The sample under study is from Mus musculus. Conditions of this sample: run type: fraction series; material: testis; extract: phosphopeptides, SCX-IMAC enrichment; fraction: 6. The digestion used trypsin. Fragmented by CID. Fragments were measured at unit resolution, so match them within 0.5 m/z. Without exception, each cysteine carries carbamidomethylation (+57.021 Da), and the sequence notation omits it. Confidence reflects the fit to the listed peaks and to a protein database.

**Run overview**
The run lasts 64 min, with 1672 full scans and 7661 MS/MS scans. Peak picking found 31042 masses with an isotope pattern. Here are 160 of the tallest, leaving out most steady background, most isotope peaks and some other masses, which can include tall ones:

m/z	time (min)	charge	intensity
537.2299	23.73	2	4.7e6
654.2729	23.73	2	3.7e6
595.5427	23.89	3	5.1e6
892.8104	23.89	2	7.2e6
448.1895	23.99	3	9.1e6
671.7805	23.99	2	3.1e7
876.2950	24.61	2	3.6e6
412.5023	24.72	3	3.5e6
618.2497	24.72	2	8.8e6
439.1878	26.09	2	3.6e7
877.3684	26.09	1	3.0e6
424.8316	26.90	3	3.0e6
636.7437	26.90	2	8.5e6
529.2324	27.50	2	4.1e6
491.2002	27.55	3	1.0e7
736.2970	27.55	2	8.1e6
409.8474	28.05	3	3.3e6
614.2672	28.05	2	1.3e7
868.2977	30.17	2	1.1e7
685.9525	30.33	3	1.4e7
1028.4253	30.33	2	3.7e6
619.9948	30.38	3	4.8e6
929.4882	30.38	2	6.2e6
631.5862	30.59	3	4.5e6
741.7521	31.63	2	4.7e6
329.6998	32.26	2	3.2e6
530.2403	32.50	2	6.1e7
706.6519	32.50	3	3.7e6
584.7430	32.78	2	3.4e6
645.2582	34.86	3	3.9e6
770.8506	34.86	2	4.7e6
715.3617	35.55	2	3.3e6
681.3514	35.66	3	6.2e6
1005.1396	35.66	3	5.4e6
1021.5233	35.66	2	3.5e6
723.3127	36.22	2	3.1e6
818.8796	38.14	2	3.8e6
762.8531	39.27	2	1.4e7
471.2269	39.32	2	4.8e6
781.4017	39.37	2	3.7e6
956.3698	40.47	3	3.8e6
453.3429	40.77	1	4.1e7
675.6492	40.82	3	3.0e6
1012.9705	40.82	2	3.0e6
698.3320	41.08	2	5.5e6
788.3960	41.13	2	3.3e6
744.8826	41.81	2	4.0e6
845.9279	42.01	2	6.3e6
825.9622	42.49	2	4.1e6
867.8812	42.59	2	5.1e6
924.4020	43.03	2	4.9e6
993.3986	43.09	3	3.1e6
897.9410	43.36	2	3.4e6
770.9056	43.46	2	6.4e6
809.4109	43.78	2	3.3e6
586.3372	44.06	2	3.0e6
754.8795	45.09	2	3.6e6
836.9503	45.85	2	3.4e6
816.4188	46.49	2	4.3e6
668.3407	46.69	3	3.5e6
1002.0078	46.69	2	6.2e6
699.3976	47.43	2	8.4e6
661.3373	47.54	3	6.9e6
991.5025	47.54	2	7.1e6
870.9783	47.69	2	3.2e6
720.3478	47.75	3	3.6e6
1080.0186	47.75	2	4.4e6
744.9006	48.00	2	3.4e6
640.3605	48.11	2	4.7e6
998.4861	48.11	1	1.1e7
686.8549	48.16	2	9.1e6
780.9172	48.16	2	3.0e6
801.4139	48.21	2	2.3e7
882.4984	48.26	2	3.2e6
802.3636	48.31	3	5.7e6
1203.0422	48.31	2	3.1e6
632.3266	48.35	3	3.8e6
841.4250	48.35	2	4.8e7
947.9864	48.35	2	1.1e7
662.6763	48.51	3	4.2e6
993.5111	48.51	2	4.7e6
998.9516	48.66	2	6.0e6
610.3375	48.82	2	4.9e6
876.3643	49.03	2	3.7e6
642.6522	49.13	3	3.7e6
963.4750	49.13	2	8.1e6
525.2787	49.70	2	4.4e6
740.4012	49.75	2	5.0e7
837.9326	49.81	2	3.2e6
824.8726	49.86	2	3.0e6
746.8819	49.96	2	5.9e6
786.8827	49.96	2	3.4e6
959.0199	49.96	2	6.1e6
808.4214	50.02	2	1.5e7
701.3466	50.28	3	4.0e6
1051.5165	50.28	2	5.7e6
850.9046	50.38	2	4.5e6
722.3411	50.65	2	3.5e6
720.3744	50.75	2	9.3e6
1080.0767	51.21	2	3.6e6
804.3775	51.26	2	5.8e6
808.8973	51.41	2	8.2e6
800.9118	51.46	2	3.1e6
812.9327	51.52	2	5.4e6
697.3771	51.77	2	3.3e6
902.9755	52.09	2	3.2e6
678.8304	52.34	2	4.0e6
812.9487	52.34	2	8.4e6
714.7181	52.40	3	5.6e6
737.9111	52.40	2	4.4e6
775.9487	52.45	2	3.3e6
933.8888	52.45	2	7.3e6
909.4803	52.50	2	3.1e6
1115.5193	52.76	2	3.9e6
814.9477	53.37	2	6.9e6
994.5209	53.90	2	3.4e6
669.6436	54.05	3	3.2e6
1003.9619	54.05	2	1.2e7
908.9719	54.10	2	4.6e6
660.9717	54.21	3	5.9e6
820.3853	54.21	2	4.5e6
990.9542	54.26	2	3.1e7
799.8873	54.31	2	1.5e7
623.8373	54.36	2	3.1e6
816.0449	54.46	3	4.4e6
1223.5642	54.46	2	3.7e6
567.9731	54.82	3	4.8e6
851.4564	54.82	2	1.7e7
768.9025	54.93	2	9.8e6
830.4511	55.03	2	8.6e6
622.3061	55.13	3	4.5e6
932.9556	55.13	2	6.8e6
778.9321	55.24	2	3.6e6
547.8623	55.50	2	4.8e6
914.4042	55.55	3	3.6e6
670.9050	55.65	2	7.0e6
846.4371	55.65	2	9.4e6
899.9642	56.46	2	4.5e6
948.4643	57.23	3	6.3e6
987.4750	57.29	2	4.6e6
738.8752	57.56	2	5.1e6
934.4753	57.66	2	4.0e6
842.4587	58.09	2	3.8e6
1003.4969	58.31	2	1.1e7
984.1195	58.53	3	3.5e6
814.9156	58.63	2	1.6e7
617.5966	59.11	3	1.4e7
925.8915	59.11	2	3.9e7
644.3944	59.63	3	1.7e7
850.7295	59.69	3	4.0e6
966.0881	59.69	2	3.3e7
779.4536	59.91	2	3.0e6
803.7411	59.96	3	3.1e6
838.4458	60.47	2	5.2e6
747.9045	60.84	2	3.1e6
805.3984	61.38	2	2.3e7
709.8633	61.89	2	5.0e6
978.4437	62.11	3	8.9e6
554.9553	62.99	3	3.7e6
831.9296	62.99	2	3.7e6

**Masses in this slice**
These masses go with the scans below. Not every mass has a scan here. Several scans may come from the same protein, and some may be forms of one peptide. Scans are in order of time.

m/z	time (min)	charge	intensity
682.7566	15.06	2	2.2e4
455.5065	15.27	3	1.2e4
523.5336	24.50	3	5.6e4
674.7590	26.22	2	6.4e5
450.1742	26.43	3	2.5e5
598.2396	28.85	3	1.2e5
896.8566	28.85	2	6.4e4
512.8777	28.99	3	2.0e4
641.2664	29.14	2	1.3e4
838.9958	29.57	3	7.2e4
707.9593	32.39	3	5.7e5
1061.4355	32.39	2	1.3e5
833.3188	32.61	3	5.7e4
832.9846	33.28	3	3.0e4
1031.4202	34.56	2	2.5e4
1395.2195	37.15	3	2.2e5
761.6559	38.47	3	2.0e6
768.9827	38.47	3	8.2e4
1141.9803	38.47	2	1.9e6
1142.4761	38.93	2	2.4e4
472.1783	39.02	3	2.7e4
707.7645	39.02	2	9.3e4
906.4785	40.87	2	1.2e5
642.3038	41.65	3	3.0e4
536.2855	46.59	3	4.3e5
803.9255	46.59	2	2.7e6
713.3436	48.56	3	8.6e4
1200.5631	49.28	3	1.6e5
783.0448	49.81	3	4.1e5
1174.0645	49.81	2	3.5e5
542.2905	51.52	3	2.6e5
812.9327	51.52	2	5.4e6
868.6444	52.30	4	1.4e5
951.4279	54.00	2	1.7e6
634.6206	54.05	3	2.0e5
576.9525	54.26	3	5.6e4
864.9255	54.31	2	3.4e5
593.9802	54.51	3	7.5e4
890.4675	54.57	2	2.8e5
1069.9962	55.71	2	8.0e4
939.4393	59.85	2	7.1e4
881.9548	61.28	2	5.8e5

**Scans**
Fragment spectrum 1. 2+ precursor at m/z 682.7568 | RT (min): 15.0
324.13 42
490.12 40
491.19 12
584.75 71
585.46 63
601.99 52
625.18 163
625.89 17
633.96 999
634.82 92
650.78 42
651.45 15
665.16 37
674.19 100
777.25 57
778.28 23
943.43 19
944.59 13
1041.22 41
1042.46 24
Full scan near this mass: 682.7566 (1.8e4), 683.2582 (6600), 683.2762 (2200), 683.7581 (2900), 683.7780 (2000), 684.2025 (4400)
Possible identities:
- RS(+79.97)PS(+79.97)PAAM(+15.99)SER	good
Protein: VCP nuclear cofactor family member 1 (Vcf1, A2A6P4)
Explained peaks:
- b2, 324.13
- b4-H3PO4, 490.12
- b4-H3PO4 iso1, 491.19
- precursor-H3PO4++, 633.96
- y7, 777.25
- y7 iso1, 778.28
- y9-H3PO4, 943.43
- y9-H3PO4 iso1, 944.59
- y9, 1041.22

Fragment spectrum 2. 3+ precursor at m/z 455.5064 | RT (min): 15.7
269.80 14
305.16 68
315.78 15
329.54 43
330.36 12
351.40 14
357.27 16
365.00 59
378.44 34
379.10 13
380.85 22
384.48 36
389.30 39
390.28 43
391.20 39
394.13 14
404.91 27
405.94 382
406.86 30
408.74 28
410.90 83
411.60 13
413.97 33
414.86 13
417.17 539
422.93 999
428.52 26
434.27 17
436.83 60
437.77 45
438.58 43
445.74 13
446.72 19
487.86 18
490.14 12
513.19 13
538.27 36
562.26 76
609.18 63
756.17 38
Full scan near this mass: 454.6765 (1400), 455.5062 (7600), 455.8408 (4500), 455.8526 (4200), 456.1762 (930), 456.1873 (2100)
Possible identities:
- RS(+79.97)PS(+79.97)PAAM(+15.99)SER	good
Protein: VCP nuclear cofactor family member 1 (Vcf1, A2A6P4)
Explained peaks:
- y5++, 305.16
- b6-H3PO4++, 329.54
- y7++, 389.30
- precursor-H3PO4+++, 422.93
- y4, 538.27
- y5, 609.18
- b6, 756.17

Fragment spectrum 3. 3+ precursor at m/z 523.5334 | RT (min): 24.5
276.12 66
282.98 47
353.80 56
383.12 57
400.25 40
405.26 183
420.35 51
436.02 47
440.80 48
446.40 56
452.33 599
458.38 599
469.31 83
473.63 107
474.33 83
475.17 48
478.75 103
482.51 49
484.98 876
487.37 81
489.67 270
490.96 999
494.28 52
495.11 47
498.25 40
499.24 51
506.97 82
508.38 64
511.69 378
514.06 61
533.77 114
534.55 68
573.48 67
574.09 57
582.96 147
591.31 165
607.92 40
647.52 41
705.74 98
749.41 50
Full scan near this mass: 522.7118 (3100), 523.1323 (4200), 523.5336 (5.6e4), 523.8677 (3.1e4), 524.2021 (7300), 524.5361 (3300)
Possible identities:
- ASKIS(+79.97)S(+79.97)EDGEETR	fair
- AS(+79.97)KISS(+79.97)EDGEETR	speculative
- AS(+79.97)KIS(+79.97)SEDGEETR	speculative
The site of the modification is ambiguous.
Protein: DENN domain-containing protein 1B (Dennd1b, Q3U1T9)
Explained peaks, assuming the first:
- y2, 276.12
- y6++, 353.80
- b4, 400.25
- y3, 405.26
- b8-H3PO4++, 440.80
- b5-H3PO4 or b9-H3PO4++, 469.31
- b8++, 489.67
- precursor-H3PO4+++, 490.96
- b10-H3PO4++, 533.77
- b10++, 582.96
- y5, 591.31
- y11++, 705.74
- y12++, 749.41

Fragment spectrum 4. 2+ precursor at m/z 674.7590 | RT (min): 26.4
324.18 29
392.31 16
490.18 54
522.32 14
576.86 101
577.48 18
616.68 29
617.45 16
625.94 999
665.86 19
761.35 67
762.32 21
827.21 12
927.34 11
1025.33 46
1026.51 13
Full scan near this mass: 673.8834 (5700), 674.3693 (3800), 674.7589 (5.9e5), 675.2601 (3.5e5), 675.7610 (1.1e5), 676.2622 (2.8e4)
Compared with scan 1, this peptide measures about 16.00 Da lighter. Shared peaks include scan 1's b2. Moved by the same mass: scan 1's y7 to 761.35, y9 to 1025.33.
Possible identities:
- RS(+79.97)PS(+79.97)PAAMSER	good
Protein: VCP nuclear cofactor family member 1 (Vcf1, A2A6P4)
Explained peaks:
- b2, 324.18
- b4-H3PO4, 490.18
- y4, 522.32
- precursor-H3PO4++, 625.94
- y7, 761.35
- y7 iso1, 762.32
- b7, 827.21
- y9-H3PO4, 927.34
- y9, 1025.33
- y9 iso1, 1026.51

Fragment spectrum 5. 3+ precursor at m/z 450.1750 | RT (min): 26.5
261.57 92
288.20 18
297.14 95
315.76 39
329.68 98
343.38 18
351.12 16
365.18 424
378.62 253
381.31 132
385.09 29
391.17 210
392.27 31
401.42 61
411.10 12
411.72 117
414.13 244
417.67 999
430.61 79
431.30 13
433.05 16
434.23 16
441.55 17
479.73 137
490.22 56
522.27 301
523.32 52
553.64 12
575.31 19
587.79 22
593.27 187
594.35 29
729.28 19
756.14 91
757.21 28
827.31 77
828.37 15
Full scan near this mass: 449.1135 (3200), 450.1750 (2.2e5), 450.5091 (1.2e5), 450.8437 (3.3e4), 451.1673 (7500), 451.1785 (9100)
Compared with scan 2, this peptide measures about 15.99 Da lighter. The peaks in common include that scan's b6. Moved by the same mass, divided by the ion's charge: scan 2's y4 to 522.27, y5 to 593.27, y5++ to 297.14, y7++ to 381.31.
Possible identities:
- RS(+79.97)PS(+79.97)PAAMSER	firm
Protein: VCP nuclear cofactor family member 1 (Vcf1, A2A6P4)
Explained peaks:
- y4++, 261.57
- y5++, 297.14
- b6-H3PO4++, 329.68
- b7-H3PO4++, 365.18
- b6++, 378.62
- y7++, 381.31
- y3, 391.17
- y3 iso1, 392.27
- b7++, 414.13
- precursor-H3PO4+++, 417.67
- b8-H3PO4++, 430.61
- b8++, 479.73
- b4-H3PO4, 490.22
- y4, 522.27
- y5, 593.27
- y5 iso1, 594.35
- b7-H3PO4, 729.28
- b6, 756.14
- b6 iso1, 757.21
- b7, 827.31
- b7 iso1, 828.37

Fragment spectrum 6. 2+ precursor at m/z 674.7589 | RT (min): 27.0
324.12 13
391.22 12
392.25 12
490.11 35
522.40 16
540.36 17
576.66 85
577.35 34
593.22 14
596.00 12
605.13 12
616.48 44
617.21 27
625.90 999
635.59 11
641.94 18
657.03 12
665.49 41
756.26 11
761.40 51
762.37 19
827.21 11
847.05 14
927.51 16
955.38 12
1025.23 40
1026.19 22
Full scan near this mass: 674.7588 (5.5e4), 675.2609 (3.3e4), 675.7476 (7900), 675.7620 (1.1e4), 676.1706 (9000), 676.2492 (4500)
Possible identities:
- RS(+79.97)PS(+79.97)PAAMSER	firm
Protein: VCP nuclear cofactor family member 1 (Vcf1, A2A6P4)
Explained peaks:
- y3, 391.22
- b4-H3PO4, 490.11
- precursor-H3PO4++, 625.90
- b6, 756.26
- y7, 761.40
- y7 iso1, 762.37
- y9-H3PO4, 927.51

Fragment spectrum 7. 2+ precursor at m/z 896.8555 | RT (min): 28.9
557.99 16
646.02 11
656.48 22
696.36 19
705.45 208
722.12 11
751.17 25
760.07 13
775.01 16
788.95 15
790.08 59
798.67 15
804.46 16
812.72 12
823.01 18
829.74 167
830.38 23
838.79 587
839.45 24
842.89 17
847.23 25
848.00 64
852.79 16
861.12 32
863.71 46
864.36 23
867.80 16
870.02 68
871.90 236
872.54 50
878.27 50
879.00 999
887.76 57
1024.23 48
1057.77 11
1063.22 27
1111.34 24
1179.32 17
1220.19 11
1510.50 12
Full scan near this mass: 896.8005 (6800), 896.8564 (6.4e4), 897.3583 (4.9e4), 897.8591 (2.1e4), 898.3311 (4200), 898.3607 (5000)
Possible identities:
- ESS(+79.97)PSNS(+79.97)PSPQGFRR	tentative
- ESS(+79.97)PSNSPS(+79.97)PQGFRR	speculative
- ESS(+79.97)PS(+79.97)NSPSPQGFRR	speculative
The site of the modification is ambiguous.
Protein: Rab11 family-interacting protein 1 (Rab11fip1, Q9D620)
Explained peaks, assuming the first:
- y12-H3PO4++, 656.48
- y12++, 705.45
- b7-H3PO4, 751.17
- y7-NH3, 830.38
- precursor-H2O++, 887.76
- y9, 1111.34

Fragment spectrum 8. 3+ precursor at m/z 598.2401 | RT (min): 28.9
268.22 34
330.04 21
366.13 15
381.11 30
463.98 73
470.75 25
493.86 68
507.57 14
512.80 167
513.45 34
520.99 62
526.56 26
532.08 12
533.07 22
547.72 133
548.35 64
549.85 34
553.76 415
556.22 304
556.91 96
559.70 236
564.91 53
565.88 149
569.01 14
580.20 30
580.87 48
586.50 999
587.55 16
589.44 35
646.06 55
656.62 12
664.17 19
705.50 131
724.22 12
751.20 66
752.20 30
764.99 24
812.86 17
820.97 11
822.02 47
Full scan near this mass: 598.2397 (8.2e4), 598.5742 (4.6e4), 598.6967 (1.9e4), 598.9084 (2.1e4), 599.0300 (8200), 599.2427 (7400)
Possible identities:
- ESS(+79.97)PSNSPS(+79.97)PQGFRR	fair
- ES(+79.97)SPSNSPS(+79.97)PQGFRR	speculative
The site of the modification is ambiguous.
Protein: Rab11 family-interacting protein 1 (Rab11fip1, Q9D620)
Explained peaks, assuming the first:
- y4++, 268.22
- y8++, 512.80
- y9-NH3++ or y9-H2O++, 547.72
- y9++, 556.22
- b11-H3PO4++, 580.87
- y12++, 705.50
- b7-H2O, 751.20
- b7-H2O iso1, 752.20

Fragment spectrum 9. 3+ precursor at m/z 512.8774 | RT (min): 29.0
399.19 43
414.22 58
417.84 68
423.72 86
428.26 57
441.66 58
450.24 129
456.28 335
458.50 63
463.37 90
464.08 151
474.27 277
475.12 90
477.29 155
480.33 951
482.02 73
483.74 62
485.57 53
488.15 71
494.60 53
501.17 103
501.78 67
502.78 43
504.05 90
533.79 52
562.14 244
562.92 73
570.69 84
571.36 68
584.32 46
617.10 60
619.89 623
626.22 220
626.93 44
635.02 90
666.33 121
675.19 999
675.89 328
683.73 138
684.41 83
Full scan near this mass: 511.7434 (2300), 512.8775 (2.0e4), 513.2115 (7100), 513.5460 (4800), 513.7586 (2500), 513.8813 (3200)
Possible identities:
- GLQDGLRS(+79.97)SSNS(+79.97)R	speculative
- GLQDGLRS(+79.97)S(+79.97)SNSR	speculative
- GLQDGLRSS(+79.97)SNS(+79.97)R	speculative
- GLQDGLRS(+79.97)SS(+79.97)NSR	speculative
The site of the modification is ambiguous.
Protein: Guanine nucleotide-binding protein-like 1 (Gnl1, P36916), if the peptide is right
Explained peaks, assuming the first:
- y6++, 399.19
- b4, 414.22
- y3, 456.28
- y7++, 477.29
- precursor-H3PO4+++, 480.33
- y8++, 533.79
- y9++, 562.14
- b6, 584.32
- y10++, 619.89
- y11-H3PO4++, 635.02
- y11++, 683.73

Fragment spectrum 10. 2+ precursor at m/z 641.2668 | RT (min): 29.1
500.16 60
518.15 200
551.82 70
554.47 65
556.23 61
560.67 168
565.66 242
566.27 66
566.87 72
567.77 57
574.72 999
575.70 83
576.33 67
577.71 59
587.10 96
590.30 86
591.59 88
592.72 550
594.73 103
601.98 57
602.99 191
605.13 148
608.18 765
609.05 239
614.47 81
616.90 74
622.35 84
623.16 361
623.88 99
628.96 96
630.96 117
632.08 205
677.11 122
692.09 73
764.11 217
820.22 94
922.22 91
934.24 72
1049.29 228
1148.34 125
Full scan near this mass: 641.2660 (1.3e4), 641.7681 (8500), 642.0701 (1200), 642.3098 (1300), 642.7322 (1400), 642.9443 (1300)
Possible identities:
- VEMGTSSQNDVD	firm
Protein: Translocon-associated protein subunit alpha (Ssr1, Q9CY50)
Explained peaks:
- b5-H2O, 500.16
- b5, 518.15
- b6-H2O, 587.10
- b6, 605.13
- precursor-H2O++, 632.08
- y6, 677.11
- b7, 692.09
- y7, 764.11
- b8, 820.22
- y9, 922.22
- b9, 934.24
- b10, 1049.29
- b11, 1148.34

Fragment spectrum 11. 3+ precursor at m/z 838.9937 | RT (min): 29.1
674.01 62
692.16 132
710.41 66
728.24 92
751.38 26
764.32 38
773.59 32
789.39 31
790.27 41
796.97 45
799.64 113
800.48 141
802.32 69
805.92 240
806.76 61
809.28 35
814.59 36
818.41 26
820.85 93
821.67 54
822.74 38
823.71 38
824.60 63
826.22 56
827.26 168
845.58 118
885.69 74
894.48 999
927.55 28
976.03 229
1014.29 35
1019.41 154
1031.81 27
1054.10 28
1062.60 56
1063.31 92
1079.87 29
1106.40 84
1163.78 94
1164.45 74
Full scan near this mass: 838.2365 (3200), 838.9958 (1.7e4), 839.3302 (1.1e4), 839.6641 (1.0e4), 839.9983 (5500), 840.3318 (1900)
Possible identities:
- STDSSSYPSPCAS(+79.97)PS(+79.97)PPSSGKGSK	speculative
- STDSSSYPSPCAS(+79.97)PSPPS(+79.97)SGKGSK	speculative
- STDSSSYPSPCAS(+79.97)PSPPSSGKGS(+79.97)K	speculative
- STDSSSYPSPCAS(+79.97)PSPPSS(+79.97)GKGSK	speculative
The site of the modification is ambiguous.
Protein: 3'-5' RNA helicase YTHDC2 (Ythdc2, B2RR83), if the peptide is right
Explained peaks, assuming the first:
- b7, 728.24
- y16-H3PO4++, 796.97
- y15++, 802.32
- b15-H2O++ or y9-NH3, 827.26
- y17-H3PO4++ or y16++, 845.58
- y17++, 894.48
- y18++, 976.03
- y19++, 1019.41
- y20++, 1063.31
- y21++, 1106.40
- y22++, 1163.78

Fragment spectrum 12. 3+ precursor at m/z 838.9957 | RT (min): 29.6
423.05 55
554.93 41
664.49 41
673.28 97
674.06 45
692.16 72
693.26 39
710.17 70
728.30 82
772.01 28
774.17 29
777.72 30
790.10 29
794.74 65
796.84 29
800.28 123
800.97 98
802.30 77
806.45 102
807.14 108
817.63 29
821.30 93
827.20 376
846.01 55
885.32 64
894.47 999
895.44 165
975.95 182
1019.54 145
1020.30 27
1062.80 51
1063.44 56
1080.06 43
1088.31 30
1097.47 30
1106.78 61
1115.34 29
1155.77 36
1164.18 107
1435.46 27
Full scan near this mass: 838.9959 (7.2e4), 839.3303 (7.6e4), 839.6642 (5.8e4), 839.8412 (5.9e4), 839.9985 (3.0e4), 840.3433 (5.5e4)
Possible identities:
- STDSSSYPSPCAS(+79.97)PS(+79.97)PPSSGKGSK	tentative
- STDSSSYPS(+79.97)PCASPS(+79.97)PPSSGKGSK	speculative
- STDSSSYPSPCAS(+79.97)PSPPS(+79.97)SGKGSK	speculative
- STDSSSYPSPCAS(+79.97)PSPPSS(+79.97)GKGSK	speculative
The site of the modification is ambiguous.
Protein: 3'-5' RNA helicase YTHDC2 (Ythdc2, B2RR83), if the peptide is right
Explained peaks, assuming the first:
- y11++, 554.93
- b7-H2O, 710.17
- b7, 728.30
- y16-H3PO4++, 796.84
- y15++, 802.30
- precursor-H3PO4+++, 806.45
- b8-H2O, 807.14
- b15-H2O++, 827.20
- y17++, 894.47
- y18++, 975.95
- y19++, 1019.54
- y20++, 1062.80
- y21-H2O++, 1097.47
- y21++, 1106.78
- y22++, 1164.18

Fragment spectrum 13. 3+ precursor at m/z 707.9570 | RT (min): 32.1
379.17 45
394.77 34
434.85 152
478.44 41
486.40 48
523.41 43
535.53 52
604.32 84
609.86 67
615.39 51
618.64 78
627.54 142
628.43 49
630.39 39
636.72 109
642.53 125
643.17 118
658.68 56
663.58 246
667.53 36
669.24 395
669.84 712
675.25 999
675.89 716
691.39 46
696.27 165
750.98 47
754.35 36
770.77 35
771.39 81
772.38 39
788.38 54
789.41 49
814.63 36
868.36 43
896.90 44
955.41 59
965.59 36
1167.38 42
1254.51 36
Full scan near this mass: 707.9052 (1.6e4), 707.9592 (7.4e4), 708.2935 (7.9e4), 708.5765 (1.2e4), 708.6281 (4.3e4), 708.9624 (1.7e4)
Possible identities:
- SEIRESS(+79.97)PSNS(+79.97)PSPQGFR	tentative
- SEIRESSPS(+79.97)NSPS(+79.97)PQGFR	speculative
- SEIRES(+79.97)SPSNS(+79.97)PSPQGFR	speculative
- SEIRESSPS(+79.97)NS(+79.97)PSPQGFR	speculative
The site of the modification is ambiguous.
Protein: Rab11 family-interacting protein 1 (Rab11fip1, Q9D620)
Explained peaks, assuming the first:
- y3, 379.17
- y7++, 394.77
- b8-H3PO4++, 434.85
- y5, 604.32
- b5, 615.39
- y11++, 627.54
- b12-H3PO4++, 667.53
- precursor-H3PO4+++, 675.25
- y6, 691.39
- b13-H2O++, 750.98
- y13++, 754.35
- b7-H3PO4 or y7-NH3, 771.39
- y7, 788.38
- b8-H3PO4, 868.36
- y15++, 896.90
- b10, 1167.38

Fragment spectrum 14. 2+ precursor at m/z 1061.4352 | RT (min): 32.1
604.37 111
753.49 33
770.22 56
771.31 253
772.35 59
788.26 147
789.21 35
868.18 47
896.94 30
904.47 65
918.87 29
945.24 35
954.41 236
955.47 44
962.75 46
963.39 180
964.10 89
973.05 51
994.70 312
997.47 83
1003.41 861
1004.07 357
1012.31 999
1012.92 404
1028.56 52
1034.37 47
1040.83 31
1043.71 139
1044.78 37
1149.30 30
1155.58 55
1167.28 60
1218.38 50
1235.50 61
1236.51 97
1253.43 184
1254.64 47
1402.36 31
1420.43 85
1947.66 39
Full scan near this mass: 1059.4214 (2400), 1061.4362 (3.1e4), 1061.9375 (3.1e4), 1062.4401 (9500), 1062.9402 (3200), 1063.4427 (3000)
Possible identities:
- SEIRESS(+79.97)PSNS(+79.97)PSPQGFR	tentative
- SEIRESSPSNS(+79.97)PS(+79.97)PQGFR	speculative
- SEIRESS(+79.97)PSNSPS(+79.97)PQGFR	speculative
- SEIRESSPS(+79.97)NSPS(+79.97)PQGFR	speculative
The site of the modification is ambiguous.
Protein: Rab11 family-interacting protein 1 (Rab11fip1, Q9D620)
Explained peaks, assuming the first:
- y5, 604.37
- b7-H3PO4 or y7-NH3, 771.31
- y7, 788.26
- y7 iso1, 789.21
- b8-H3PO4, 868.18
- y15++, 896.94
- y16-H3PO4++, 904.47
- precursor-H3PO4++, 1012.31
- b10-H2O, 1149.30
- y11-H3PO4, 1155.58
- b10, 1167.28
- y11-H2O, 1235.50
- b11-H3PO4 or y11-NH3, 1236.51
- y11, 1253.43
- y12-H2O, 1402.36
- y12 or b13-H3PO4, 1420.43
- b17, 1947.66

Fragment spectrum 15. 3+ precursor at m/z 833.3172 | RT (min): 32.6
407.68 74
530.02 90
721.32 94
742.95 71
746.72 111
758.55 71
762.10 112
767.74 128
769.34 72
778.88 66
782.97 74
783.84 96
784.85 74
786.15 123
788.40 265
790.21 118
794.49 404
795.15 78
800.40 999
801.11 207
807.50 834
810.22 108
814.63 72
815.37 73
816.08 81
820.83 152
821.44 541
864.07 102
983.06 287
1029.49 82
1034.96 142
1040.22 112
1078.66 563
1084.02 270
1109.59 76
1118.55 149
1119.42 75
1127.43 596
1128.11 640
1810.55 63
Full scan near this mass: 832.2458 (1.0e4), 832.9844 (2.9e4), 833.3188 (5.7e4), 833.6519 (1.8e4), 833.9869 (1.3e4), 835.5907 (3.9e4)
Possible identities:
- NESSDS(+79.97)ALGDS(+79.97)ESEDTGPDIRR as its M+1 isotope	tentative
- NESSDS(+79.97)ALGDSES(+79.97)EDTGPDIRR as its M+1 isotope	speculative
- NESSDS(+79.97)ALGDSESEDT(+79.97)GPDIRR as its M+1 isotope	speculative
The site of the modification is ambiguous.
Protein: Folliculin-interacting protein 1 (Fnip1, Q68FD7)
Explained peaks, assuming the first:
- y7++, 407.68
- y9++, 530.02
- y12++, 721.32
- y14-H3PO4++, 758.55
- y13++, 778.88
- b8-H3PO4, 786.15
- y21+++, 795.15
- precursor-H3PO4+++, 800.40
- y14++, 807.50
- y7, 814.63
- y15-H3PO4++, 815.37
- y15++, 864.07
- y17++, 983.06
- b20-H3PO4++ or y19-H3PO4++, 1034.96
- y18++, 1040.22
- y20-H3PO4++, 1078.66
- y19++ or b20++, 1084.02
- y20-H2O++, 1118.55
- y20++, 1127.43

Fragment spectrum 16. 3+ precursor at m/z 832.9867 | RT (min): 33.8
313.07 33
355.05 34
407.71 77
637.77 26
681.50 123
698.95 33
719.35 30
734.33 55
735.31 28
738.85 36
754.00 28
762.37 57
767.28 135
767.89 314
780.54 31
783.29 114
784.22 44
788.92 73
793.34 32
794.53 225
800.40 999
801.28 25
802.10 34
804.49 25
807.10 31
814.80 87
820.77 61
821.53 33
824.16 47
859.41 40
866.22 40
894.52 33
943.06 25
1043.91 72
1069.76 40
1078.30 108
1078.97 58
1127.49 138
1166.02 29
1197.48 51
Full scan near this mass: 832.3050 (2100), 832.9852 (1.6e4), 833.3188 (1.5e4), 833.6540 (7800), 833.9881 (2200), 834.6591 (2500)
Possible identities:
- NES(+79.97)SDS(+79.97)ALGDSESEDTGPDIRR	fair
- NES(+79.97)S(+79.97)DSALGDSESEDTGPDIRR	speculative
The site of the modification is ambiguous.
Protein: Folliculin-interacting protein 1 (Fnip1, Q68FD7)
Explained peaks, assuming the first:
- b3-H3PO4, 313.07
- y7++, 407.71
- y11++, 637.77
- y12++, 681.50
- y13++, 738.85
- y14++, 767.28
- b15-H3PO4++, 793.34
- precursor-H3PO4+++, 800.40
- y15-H2O++ or y7, 814.80
- y15++, 824.16
- y16++, 859.41
- b8-H3PO4, 866.22
- y17++, 943.06
- y19++, 1043.91
- y20-H3PO4++, 1078.30
- y20++ or y10-H2O, 1127.49

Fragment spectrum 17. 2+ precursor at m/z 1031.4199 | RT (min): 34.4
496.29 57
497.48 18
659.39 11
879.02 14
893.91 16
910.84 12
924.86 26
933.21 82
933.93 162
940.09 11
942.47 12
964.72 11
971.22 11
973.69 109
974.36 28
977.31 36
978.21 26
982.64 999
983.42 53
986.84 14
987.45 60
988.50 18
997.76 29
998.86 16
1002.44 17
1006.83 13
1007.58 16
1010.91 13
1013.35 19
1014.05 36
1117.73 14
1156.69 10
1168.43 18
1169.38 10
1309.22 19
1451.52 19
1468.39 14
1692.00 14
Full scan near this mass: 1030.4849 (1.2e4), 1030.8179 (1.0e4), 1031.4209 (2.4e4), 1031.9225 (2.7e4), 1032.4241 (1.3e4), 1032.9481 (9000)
Possible identities:
- LANALS(+79.97)EDT(+79.97)GPSSYPSHR	tentative
- LANALS(+79.97)EDTGPSS(+79.97)YPSHR	speculative
- LANALS(+79.97)EDTGPS(+79.97)SYPSHR	speculative
The site of the modification is ambiguous.
Protein: Chemerin-like receptor 1 (Cmklr1, P97468), if the peptide is right
Explained peaks, assuming the first:
- y4, 496.29
- y4 iso1, 497.48
- b9-H3PO4, 977.31
- b9-H3PO4 iso1, 978.21
- precursor-H3PO4++, 982.64
- y9, 987.45
- y9 iso1, 988.50

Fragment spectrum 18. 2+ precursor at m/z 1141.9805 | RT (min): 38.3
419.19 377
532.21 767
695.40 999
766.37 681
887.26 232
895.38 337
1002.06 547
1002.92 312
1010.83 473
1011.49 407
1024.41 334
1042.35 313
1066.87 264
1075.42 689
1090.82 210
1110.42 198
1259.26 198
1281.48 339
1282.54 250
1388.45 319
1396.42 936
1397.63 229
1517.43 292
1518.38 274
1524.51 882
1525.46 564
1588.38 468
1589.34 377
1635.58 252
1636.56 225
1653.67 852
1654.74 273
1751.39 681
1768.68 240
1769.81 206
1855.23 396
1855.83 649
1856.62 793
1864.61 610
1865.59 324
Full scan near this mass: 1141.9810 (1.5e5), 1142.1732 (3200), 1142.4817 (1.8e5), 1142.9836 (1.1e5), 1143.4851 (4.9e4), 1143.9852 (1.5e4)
Possible identities:
- AQEVSDEGADQEEEAYLRED	firm
Protein: Diablo IAP-binding mitochondrial protein (Diablo, Q9JIQ3)
Explained peaks:
- y3, 419.19
- y4, 532.21
- y5, 695.40
- y6, 766.37
- b9, 887.26
- y7, 895.38
- b18++, 1010.83
- y8, 1024.41
- y18++, 1042.35
- b19++, 1075.42
- b12, 1259.26
- y10, 1281.48
- y10 iso1, 1282.54
- b13, 1388.45
- y11, 1396.42
- b14, 1517.43
- b14 iso1, 1518.38
- y13, 1524.51
- y13 iso1, 1525.46
- b15, 1588.38
- b15 iso1, 1589.34
- y14-H2O, 1635.58
- y14-H2O iso1, 1636.56
- y14, 1653.67
- y14 iso1, 1654.74
- b16, 1751.39
- y15, 1768.68
- y15 iso1, 1769.81
- y16, 1855.83
- b17, 1864.61
- b17 iso1, 1865.59

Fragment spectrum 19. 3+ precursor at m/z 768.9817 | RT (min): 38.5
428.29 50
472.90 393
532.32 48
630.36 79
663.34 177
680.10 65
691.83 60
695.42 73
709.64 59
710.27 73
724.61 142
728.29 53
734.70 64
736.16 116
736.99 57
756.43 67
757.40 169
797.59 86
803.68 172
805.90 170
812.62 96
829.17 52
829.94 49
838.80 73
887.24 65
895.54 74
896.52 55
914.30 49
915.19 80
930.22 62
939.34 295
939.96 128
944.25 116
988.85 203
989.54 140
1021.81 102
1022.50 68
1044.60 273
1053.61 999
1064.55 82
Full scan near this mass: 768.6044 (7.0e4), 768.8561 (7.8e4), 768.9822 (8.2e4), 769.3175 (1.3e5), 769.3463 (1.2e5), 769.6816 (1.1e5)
Possible identities:
- AQEVSDEGADQEEEAYLRED plus a sodium ion in place of a proton (+21.982 Da), site not determined	tentative
Protein: Diablo IAP-binding mitochondrial protein (Diablo, Q9JIQ3), if the peptide is right
Explained peaks:
- b4, 428.29
- y4, 532.32
- b6, 630.36
- y5, 695.42
- y12++, 734.70
- b15++, 805.90
- y7, 895.54
- y16++, 939.34
- b17++, 944.25
- y17++, 988.85
- b18++, 1021.81
- y18-H2O++, 1044.60
- y18++, 1053.61

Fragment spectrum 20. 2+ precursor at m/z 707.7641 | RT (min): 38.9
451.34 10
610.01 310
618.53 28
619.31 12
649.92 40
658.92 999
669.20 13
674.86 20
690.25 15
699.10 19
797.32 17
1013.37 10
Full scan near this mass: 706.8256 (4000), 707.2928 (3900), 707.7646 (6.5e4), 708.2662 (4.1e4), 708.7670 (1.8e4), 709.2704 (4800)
Possible identities:
- GRLGS(+79.97)MDS(+79.97)FER	good
Protein: Isoform 2 of TBC1 domain family member 4 (Tbc1d4, Q8BYJ6-2) (or a close relative)
Explained peaks:
- y3, 451.34
- y4, 618.53
- precursor-H3PO4++, 658.92

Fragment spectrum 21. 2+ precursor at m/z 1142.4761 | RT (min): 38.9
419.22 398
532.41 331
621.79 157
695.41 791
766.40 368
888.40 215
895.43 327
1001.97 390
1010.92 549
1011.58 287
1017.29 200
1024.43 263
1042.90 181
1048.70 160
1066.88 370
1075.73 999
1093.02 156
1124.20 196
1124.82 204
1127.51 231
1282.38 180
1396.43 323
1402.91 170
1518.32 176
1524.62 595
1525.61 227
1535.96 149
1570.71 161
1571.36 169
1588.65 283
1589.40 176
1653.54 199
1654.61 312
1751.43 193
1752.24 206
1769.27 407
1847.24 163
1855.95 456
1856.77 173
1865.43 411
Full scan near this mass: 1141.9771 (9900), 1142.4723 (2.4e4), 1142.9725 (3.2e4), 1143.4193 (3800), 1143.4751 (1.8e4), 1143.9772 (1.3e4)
Possible identities:
- AQEVSDEGADQEEEAYLRED as its M+1 isotope	tentative
- AQ(+0.98)EVSDEGADQEEEAYLRED	speculative
- AQEVSDEGADQ(+0.98)EEEAYLRED	speculative
Protein: Diablo IAP-binding mitochondrial protein (Diablo, Q9JIQ3), if the peptide is right
Explained peaks, assuming the first:
- y3, 419.22
- y4, 532.41
- y5, 695.41
- y6, 766.40
- y7, 895.43
- b18++, 1010.92
- y8, 1024.43
- y18++, 1042.90
- b19++, 1075.73
- y11, 1396.43
- y13, 1524.62
- y13 iso1, 1525.61
- b15-H2O, 1570.71
- b15, 1588.65
- y14, 1653.54
- y16, 1855.95
- y16 iso1, 1856.77

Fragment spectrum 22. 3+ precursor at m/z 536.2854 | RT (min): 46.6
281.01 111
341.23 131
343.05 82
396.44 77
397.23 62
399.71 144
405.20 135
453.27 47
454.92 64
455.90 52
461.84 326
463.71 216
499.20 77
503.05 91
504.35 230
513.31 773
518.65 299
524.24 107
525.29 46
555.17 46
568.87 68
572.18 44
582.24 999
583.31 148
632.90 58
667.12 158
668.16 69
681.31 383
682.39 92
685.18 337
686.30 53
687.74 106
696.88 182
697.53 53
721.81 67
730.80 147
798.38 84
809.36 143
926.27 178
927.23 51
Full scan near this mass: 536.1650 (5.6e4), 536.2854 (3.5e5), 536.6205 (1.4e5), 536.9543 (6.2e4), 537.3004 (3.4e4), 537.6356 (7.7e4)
Possible identities:
- DVQQTILQVGQYSK	firm
Protein: ATP-dependent RNA helicase DDX4 (Ddx4, Q61496)
Explained peaks:
- y6++, 341.23
- b3, 343.05
- b7++, 399.71
- y7++, 405.20
- b8-H2O++, 454.92
- y8++, 461.84
- b8++, 463.71
- b9-H2O++, 504.35
- b9++, 513.31
- y9++, 518.65
- b5-NH3, 555.17
- y10++, 568.87
- b5, 572.18
- y5, 582.24
- y5 iso1, 583.31
- y11++, 632.90
- y6, 681.31
- y6 iso1, 682.39
- b6, 685.18
- b6 iso1, 686.30
- b12++ or y12-H2O++, 687.74
- y12++, 696.88
- b13-H2O++, 721.81
- b13++, 730.80
- b7, 798.38
- y7, 809.36

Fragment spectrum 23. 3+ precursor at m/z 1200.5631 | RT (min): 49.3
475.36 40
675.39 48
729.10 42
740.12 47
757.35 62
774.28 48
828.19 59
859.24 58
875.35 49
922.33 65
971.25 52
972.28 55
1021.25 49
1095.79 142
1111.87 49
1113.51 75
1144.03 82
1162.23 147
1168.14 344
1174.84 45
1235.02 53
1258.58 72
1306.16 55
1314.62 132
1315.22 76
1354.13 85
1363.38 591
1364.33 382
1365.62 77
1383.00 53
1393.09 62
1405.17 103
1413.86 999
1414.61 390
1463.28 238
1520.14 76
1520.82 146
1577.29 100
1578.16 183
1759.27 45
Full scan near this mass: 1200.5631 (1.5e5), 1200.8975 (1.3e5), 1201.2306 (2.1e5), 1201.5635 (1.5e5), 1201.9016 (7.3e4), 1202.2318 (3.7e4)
Possible identities:
- VAEFNNVTPLSEEEVTSVKDMS(+79.97)PSAETEAPLAK	fair
- VAEFNNVTPLSEEEVTS(+79.97)VKDMSPSAETEAPLAK	speculative
- VAEFNNVTPLSEEEVTSVKDMSPS(+79.97)AETEAPLAK	speculative
The site of the modification is ambiguous.
Protein: Microtubule-associated protein 4 (Map4, P27546), if the peptide is right
Explained peaks, assuming the first:
- b6, 675.39
- b7-NH3, 757.35
- b7, 774.28
- b8, 875.35
- y18-H3PO4++, 922.33
- y19++, 1021.25
- y11, 1113.51
- y31+++, 1144.03
- precursor-H3PO4+++, 1168.14
- b22-H2O++, 1235.02
- y24++, 1314.62
- y25-H2O++, 1354.13
- y25++, 1363.38
- y26++, 1413.86
- y27++, 1463.28
- y28++, 1520.14
- y29++, 1577.29
- b29-NH3++ or b29-H2O++, 1578.16

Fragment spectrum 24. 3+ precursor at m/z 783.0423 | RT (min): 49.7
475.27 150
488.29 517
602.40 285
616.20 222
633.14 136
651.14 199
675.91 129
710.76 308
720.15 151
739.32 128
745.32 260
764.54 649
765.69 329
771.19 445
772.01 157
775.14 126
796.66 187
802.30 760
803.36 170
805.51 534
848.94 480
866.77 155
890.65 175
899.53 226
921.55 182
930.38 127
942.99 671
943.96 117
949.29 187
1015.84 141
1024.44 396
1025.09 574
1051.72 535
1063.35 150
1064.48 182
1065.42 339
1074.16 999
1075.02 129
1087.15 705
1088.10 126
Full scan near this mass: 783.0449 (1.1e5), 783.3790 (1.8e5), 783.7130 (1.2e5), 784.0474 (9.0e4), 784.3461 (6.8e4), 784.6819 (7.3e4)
Possible identities:
- TVVYSTSPDISFTFGEQNQAR	firm
Protein: Ecto-ADP-ribosyltransferase 3 (Art3, Q8R2G4)
Explained peaks:
- y8++, 475.27
- y4, 488.29
- y5, 616.20
- b6-H2O, 633.14
- b6, 651.14
- y6, 745.32
- b14-H2O++, 764.54
- y7, 802.30
- y7 iso1, 803.36
- y14++, 805.51
- y15++, 848.94
- b16++, 866.77
- y16++, 899.53
- b17-H2O++, 921.55
- b17++, 930.38
- y17++, 942.99
- y8, 949.29
- y18++, 1024.44
- b19++, 1051.72
- b10, 1063.35
- y19++, 1074.16
- b20++, 1087.15

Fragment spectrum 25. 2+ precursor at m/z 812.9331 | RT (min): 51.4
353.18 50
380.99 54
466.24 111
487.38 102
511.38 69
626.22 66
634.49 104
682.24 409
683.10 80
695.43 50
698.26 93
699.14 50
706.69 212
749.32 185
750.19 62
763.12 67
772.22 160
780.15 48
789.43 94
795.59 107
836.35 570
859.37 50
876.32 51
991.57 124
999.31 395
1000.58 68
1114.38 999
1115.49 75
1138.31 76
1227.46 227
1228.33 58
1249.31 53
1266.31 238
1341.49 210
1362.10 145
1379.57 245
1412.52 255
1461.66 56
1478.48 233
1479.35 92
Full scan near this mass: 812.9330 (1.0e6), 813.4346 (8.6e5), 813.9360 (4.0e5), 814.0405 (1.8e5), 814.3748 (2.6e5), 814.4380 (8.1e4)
Possible identities:
- VIANLDYSDFQIVK	firm
Protein: Acylphosphatase-1 (Acyp1, P56376)
Explained peaks:
- b4-NH3, 380.99
- y4, 487.38
- b5, 511.38
- b6, 626.22
- y5, 634.49
- y12++, 706.69
- y6, 749.32
- y6 iso1, 750.19
- y13++, 763.12
- b7-NH3, 772.22
- b7, 789.43
- y7, 836.35
- b8-NH3, 859.37
- b8, 876.32
- b9, 991.57
- y8, 999.31
- y9, 1114.38
- y9 iso1, 1115.49
- b10, 1138.31
- y10, 1227.46
- y10 iso1, 1228.33
- b11-NH3, 1249.31
- b11, 1266.31
- y11, 1341.49
- b12, 1379.57
- y12, 1412.52
- b13-NH3, 1461.66
- b13, 1478.48
- b13 iso1, 1479.35

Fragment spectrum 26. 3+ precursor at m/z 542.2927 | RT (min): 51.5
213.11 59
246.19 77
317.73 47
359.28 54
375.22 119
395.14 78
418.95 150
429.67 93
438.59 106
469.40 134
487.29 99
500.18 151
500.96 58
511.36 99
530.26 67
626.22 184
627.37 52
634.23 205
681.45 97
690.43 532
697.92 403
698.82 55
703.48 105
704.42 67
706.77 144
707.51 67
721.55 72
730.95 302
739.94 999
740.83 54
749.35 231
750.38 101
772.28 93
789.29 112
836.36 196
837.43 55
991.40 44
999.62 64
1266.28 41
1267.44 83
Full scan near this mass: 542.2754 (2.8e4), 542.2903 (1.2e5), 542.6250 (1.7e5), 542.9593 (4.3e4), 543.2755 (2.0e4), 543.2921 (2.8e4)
The same neutral mass as scan 25, in a different charge state and at about the same time. Recurring here: that scan's b7, b9, y4, y5, y6, y7, y8 and y12++.
Possible identities:
- VIANLDYSDFQIVK	firm
Protein: Acylphosphatase-1 (Acyp1, P56376)
Explained peaks:
- b2, 213.11
- y2, 246.19
- y5++, 317.73
- y3, 359.28
- y6++, 375.22
- b7++, 395.14
- y7++, 418.95
- b8-H2O++, 429.67
- b8++, 438.59
- y4, 487.29
- y8++, 500.18
- b5, 511.36
- b6, 626.22
- b6 iso1, 627.37
- y5, 634.23
- b12-H2O++, 681.45
- b12++, 690.43
- y12-H2O++, 697.92
- y12++, 706.77
- b13-H2O++, 730.95
- b13++, 739.94
- y6, 749.35
- y6 iso1, 750.38
- b7-NH3, 772.28
- b7, 789.29
- y7, 836.36
- y7 iso1, 837.43
- b9, 991.40
- y8, 999.62

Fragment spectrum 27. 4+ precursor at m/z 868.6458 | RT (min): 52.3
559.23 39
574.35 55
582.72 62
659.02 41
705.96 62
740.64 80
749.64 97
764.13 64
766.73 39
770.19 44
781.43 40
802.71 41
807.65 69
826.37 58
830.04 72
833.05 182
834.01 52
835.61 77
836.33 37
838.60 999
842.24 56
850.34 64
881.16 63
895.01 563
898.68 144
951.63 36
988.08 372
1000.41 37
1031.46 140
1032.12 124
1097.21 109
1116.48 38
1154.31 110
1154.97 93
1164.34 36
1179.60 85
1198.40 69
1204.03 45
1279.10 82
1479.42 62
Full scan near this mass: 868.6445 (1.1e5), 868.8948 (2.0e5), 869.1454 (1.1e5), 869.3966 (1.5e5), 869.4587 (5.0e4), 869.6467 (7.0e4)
Possible identities:
- VEM(+15.99)GTSSQNDVDMSWIPQETLNQINKAS(+79.97)PR	fair
- VEM(+15.99)GTSSQNDVDMSWIPQET(+79.97)LNQINKASPR	speculative
The site of the modification is ambiguous.
Protein: Translocon-associated protein subunit alpha (Ssr1, Q9CY50)
Explained peaks, assuming the first:
- b14++, 749.64
- b8, 836.33
- y14++, 838.60
- b15++, 842.24
- y15++, 895.01
- b16++, 898.68
- y16++, 988.08
- y17++, 1031.46
- y18++, 1097.21
- y19++, 1154.31
- b11, 1164.34
- y20++, 1204.03

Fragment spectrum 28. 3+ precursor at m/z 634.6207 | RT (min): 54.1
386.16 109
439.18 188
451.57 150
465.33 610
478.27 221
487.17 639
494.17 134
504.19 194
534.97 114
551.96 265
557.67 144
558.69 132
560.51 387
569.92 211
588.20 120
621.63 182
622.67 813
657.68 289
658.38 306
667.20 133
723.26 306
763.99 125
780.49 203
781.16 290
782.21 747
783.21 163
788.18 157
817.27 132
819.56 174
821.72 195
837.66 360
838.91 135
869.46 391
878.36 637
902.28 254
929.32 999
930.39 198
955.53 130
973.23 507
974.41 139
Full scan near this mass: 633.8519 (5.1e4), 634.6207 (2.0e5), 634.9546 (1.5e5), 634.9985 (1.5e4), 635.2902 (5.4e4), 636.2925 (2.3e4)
Possible identities:
- EVLDMAENAFDDEYLK	firm
Protein: Ecto-ADP-ribosyltransferase 3 (Art3, Q8R2G4)
Explained peaks:
- b4-H2O, 439.18
- b8++, 451.57
- y7++, 465.33
- b9-H2O++, 478.27
- b9++, 487.17
- y9++, 557.67
- b10++, 560.51
- b5, 588.20
- y10++, 622.67
- y11++, 657.68
- y5, 667.20
- y12++, 723.26
- y13++, 781.16
- y6, 782.21
- y6 iso1, 783.21
- b7, 788.18
- b14++, 821.72
- y14++, 837.66
- b15-H2O++, 869.46
- b15++, 878.36
- b8, 902.28
- y7, 929.32
- y7 iso1, 930.39
- b9, 973.23
- b9 iso1, 974.41

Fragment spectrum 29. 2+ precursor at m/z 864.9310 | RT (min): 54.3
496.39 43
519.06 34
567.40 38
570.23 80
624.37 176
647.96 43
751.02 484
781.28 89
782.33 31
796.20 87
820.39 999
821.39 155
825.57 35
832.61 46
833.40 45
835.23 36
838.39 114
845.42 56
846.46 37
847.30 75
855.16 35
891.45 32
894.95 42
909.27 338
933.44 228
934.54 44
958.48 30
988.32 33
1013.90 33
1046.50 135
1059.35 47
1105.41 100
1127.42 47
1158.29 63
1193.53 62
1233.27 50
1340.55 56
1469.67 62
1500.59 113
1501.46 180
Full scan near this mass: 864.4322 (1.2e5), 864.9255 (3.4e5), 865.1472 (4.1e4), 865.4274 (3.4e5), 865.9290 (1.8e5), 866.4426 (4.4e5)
Possible identities:
- MQEFM(+15.99)ILPVGASSFR	good
Protein: Alpha-enolase (Eno1, P17182)
Explained peaks:
- b4-NH3, 519.06
- y6, 624.37
- b6, 796.20
- y8, 820.39
- y8 iso1, 821.39
- b7-H2O, 891.45
- b7, 909.27
- y9, 933.44
- y9 iso1, 934.54
- b8-H2O, 988.32
- y10, 1046.50
- b9, 1105.41
- y11, 1193.53
- y12, 1340.55
- y13, 1469.67

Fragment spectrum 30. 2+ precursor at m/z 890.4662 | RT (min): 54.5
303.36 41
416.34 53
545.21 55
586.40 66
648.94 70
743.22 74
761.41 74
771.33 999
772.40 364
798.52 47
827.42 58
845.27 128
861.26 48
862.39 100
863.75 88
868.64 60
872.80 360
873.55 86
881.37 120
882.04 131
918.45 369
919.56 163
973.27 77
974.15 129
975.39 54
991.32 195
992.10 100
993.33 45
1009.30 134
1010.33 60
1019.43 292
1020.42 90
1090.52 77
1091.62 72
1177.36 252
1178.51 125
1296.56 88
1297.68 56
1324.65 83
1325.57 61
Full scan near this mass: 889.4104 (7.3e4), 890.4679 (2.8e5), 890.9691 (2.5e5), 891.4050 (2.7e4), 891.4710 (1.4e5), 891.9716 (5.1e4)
Possible identities:
- QTLLFSATFPEEIQR	firm
Protein: ATP-dependent RNA helicase DDX4 (Ddx4, Q61496)
Explained peaks:
- y3, 416.34
- y4, 545.21
- b5-NH3, 586.40
- b7-H2O, 743.22
- b7, 761.41
- y6, 771.33
- y6 iso1, 772.40
- b8, 862.39
- precursor-H2O++, 881.37
- y7, 918.45
- y7 iso1, 919.56
- b9-H2O, 991.32
- y8, 1019.43
- y8 iso1, 1020.42
- y9, 1090.52
- y10, 1177.36
- y10 iso1, 1178.51
- y11, 1324.65
- y11 iso1, 1325.57

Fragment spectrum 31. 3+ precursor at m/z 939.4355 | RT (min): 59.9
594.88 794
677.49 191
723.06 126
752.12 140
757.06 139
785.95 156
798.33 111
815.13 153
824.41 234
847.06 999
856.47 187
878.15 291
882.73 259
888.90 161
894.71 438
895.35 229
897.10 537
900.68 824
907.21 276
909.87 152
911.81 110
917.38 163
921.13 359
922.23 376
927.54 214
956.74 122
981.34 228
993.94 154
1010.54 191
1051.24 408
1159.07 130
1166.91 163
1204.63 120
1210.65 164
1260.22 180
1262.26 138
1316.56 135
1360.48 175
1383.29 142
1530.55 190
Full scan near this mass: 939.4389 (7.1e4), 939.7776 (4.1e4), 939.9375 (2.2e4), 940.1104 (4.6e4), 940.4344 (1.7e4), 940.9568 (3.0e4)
Possible identities:
- ALLDSSENCDRLSS(+79.97)PPGLFGAFNIR	fair
- ALLDSSENCDRLS(+79.97)SPPGLFGAFNIR	speculative
The site of the modification is ambiguous.
Protein: Regulation of nuclear pre-mRNA domain-containing protein 2 (Rprd2, Q6NXI6)
Explained peaks, assuming the first:
- y11++, 594.88
- y6, 677.49
- b14++, 815.13
- y7, 824.41
- y15++, 856.47
- y23+++, 878.15
- precursor-H3PO4+++, 907.21
- b16++, 911.81
- y17++, 993.94
- y18++, 1051.24
- y20++ or b22-H3PO4++, 1159.07
- y22++, 1260.22
- y23++, 1316.56

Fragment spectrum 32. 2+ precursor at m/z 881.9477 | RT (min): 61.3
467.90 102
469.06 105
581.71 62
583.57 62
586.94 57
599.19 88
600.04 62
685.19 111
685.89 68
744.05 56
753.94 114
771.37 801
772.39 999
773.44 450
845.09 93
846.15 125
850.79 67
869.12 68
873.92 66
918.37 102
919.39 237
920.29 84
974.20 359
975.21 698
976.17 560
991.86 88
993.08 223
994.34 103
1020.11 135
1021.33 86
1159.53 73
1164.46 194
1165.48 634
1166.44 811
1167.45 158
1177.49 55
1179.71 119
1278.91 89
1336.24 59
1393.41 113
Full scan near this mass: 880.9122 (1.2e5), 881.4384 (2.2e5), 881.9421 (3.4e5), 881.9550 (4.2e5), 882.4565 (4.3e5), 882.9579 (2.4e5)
Compared with scan 30, the neutral mass is about 17.04 Da lighter. The peaks in common include that scan's y6, y7 and y10.
Possible identities:
- (-17.03)-QTLLFSATFPEEIQR	good
Protein: ATP-dependent RNA helicase DDX4 (Ddx4, Q61496)
Explained peaks:
- y6, 771.37
- y7, 918.37
- y10-H2O, 1159.53
- y10, 1177.49

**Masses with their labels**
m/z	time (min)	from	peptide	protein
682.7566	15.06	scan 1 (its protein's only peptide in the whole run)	RS(+79.97)PS(+79.97)PAAM(+15.99)SER	Vcf1 (rests on one peptide)
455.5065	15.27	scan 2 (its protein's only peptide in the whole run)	RS(+79.97)PS(+79.97)PAAM(+15.99)SER	Vcf1 (rests on one peptide)
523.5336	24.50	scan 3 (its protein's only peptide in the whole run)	ASKIS(+79.97)S(+79.97)EDGEETR (site uncertain)	Dennd1b (rests on one peptide)
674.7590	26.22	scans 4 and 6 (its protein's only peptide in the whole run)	RS(+79.97)PS(+79.97)PAAMSER	Vcf1 (rests on one peptide)
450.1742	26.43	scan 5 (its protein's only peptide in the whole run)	RS(+79.97)PS(+79.97)PAAMSER	Vcf1 (rests on one peptide)
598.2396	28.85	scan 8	ESS(+79.97)PSNSPS(+79.97)PQGFRR (site uncertain)	Rab11fip1
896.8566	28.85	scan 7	ESS(+79.97)PSNS(+79.97)PSPQGFRR (site uncertain)	Rab11fip1
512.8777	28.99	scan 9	GLQDGLRS(+79.97)SSNS(+79.97)R (only a guess)	Gnl1, if the peptide is right
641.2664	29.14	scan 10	VEMGTSSQNDVD	Ssr1
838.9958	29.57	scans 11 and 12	STDSSSYPSPCAS(+79.97)PS(+79.97)PPSSGKGSK (only a guess)	Ythdc2, if the peptide is right
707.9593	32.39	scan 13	SEIRESS(+79.97)PSNS(+79.97)PSPQGFR (site uncertain)	Rab11fip1
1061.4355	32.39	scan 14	SEIRESS(+79.97)PSNS(+79.97)PSPQGFR (site uncertain)	Rab11fip1
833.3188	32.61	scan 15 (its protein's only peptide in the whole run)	NESSDS(+79.97)ALGDS(+79.97)ESEDTGPDIRR as its M+1 isotope (site uncertain)	Fnip1 (rests on one peptide)
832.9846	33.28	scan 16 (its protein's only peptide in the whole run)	NES(+79.97)SDS(+79.97)ALGDSESEDTGPDIRR (site uncertain)	Fnip1 (rests on one peptide)
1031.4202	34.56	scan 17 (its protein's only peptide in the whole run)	LANALS(+79.97)EDT(+79.97)GPSSYPSHR (only a guess)	Cmklr1, if the peptide is right (rests on one peptide)
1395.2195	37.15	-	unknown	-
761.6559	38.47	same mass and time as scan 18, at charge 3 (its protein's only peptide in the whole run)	AQEVSDEGADQEEEAYLRED	Diablo (rests on one peptide)
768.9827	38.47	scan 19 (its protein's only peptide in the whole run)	AQEVSDEGADQEEEAYLRED with a sodium ion in place of a proton (+21.982 Da); the site is not settled (only a guess)	Diablo, if the peptide is right (rests on one peptide)
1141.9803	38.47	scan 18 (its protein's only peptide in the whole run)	AQEVSDEGADQEEEAYLRED	Diablo (rests on one peptide)
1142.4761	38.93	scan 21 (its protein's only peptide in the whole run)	AQEVSDEGADQEEEAYLRED as its M+1 isotope (uncertain)	Diablo, if the peptide is right (rests on one peptide)
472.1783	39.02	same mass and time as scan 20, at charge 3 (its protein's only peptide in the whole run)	GRLGS(+79.97)MDS(+79.97)FER	Tbc1d4 (or a close relative) (rests on one peptide)
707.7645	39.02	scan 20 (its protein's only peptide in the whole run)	GRLGS(+79.97)MDS(+79.97)FER	Tbc1d4 (or a close relative) (rests on one peptide)
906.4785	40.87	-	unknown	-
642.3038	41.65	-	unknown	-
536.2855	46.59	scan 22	DVQQTILQVGQYSK	Ddx4
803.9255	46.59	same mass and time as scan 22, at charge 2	DVQQTILQVGQYSK	Ddx4
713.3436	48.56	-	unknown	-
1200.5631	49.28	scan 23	VAEFNNVTPLSEEEVTSVKDMS(+79.97)PSAETEAPLAK (uncertain)	Map4, if the peptide is right
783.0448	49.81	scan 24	TVVYSTSPDISFTFGEQNQAR	Art3
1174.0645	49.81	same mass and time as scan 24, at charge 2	TVVYSTSPDISFTFGEQNQAR	Art3
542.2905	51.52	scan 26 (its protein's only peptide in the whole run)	VIANLDYSDFQIVK	Acyp1 (rests on one peptide)
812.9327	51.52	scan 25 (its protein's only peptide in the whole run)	VIANLDYSDFQIVK	Acyp1 (rests on one peptide)
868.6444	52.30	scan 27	VEM(+15.99)GTSSQNDVDMSWIPQETLNQINKAS(+79.97)PR (site uncertain)	Ssr1
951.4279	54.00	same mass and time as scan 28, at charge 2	EVLDMAENAFDDEYLK	Art3
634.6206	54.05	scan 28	EVLDMAENAFDDEYLK	Art3
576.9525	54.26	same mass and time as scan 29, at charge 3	MQEFM(+15.99)ILPVGASSFR	Eno1
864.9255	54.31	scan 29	MQEFM(+15.99)ILPVGASSFR	Eno1
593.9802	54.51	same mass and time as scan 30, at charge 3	QTLLFSATFPEEIQR	Ddx4
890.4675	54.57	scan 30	QTLLFSATFPEEIQR	Ddx4
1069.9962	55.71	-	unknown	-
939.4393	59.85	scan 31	ALLDSSENCDRLSS(+79.97)PPGLFGAFNIR (site uncertain)	Rprd2
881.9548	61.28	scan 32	(-17.03)-QTLLFSATFPEEIQR	Ddx4

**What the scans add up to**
- Scans 7, 8, 13 and 14: 2 peptides of Rab11 family-interacting protein 1 (Rab11fip1, Q9D620). These scans cover residues 334-352 of its 645 residues.
- Scans 10 and 27: 2 peptides of Translocon-associated protein subunit alpha (Ssr1, Q9CY50). These scans cover residues 241-270 of its 286 residues.
- Scans 22, 30 and 32: 2 peptides of ATP-dependent RNA helicase DDX4 (Ddx4, Q61496). These scans cover residues 449-463 and 487-500 of its 702 residues.
- Scans 24 and 28: 2 peptides of Ecto-ADP-ribosyltransferase 3 (Art3, Q8R2G4). These scans cover residues 27-42 and 159-179 of its 371 residues.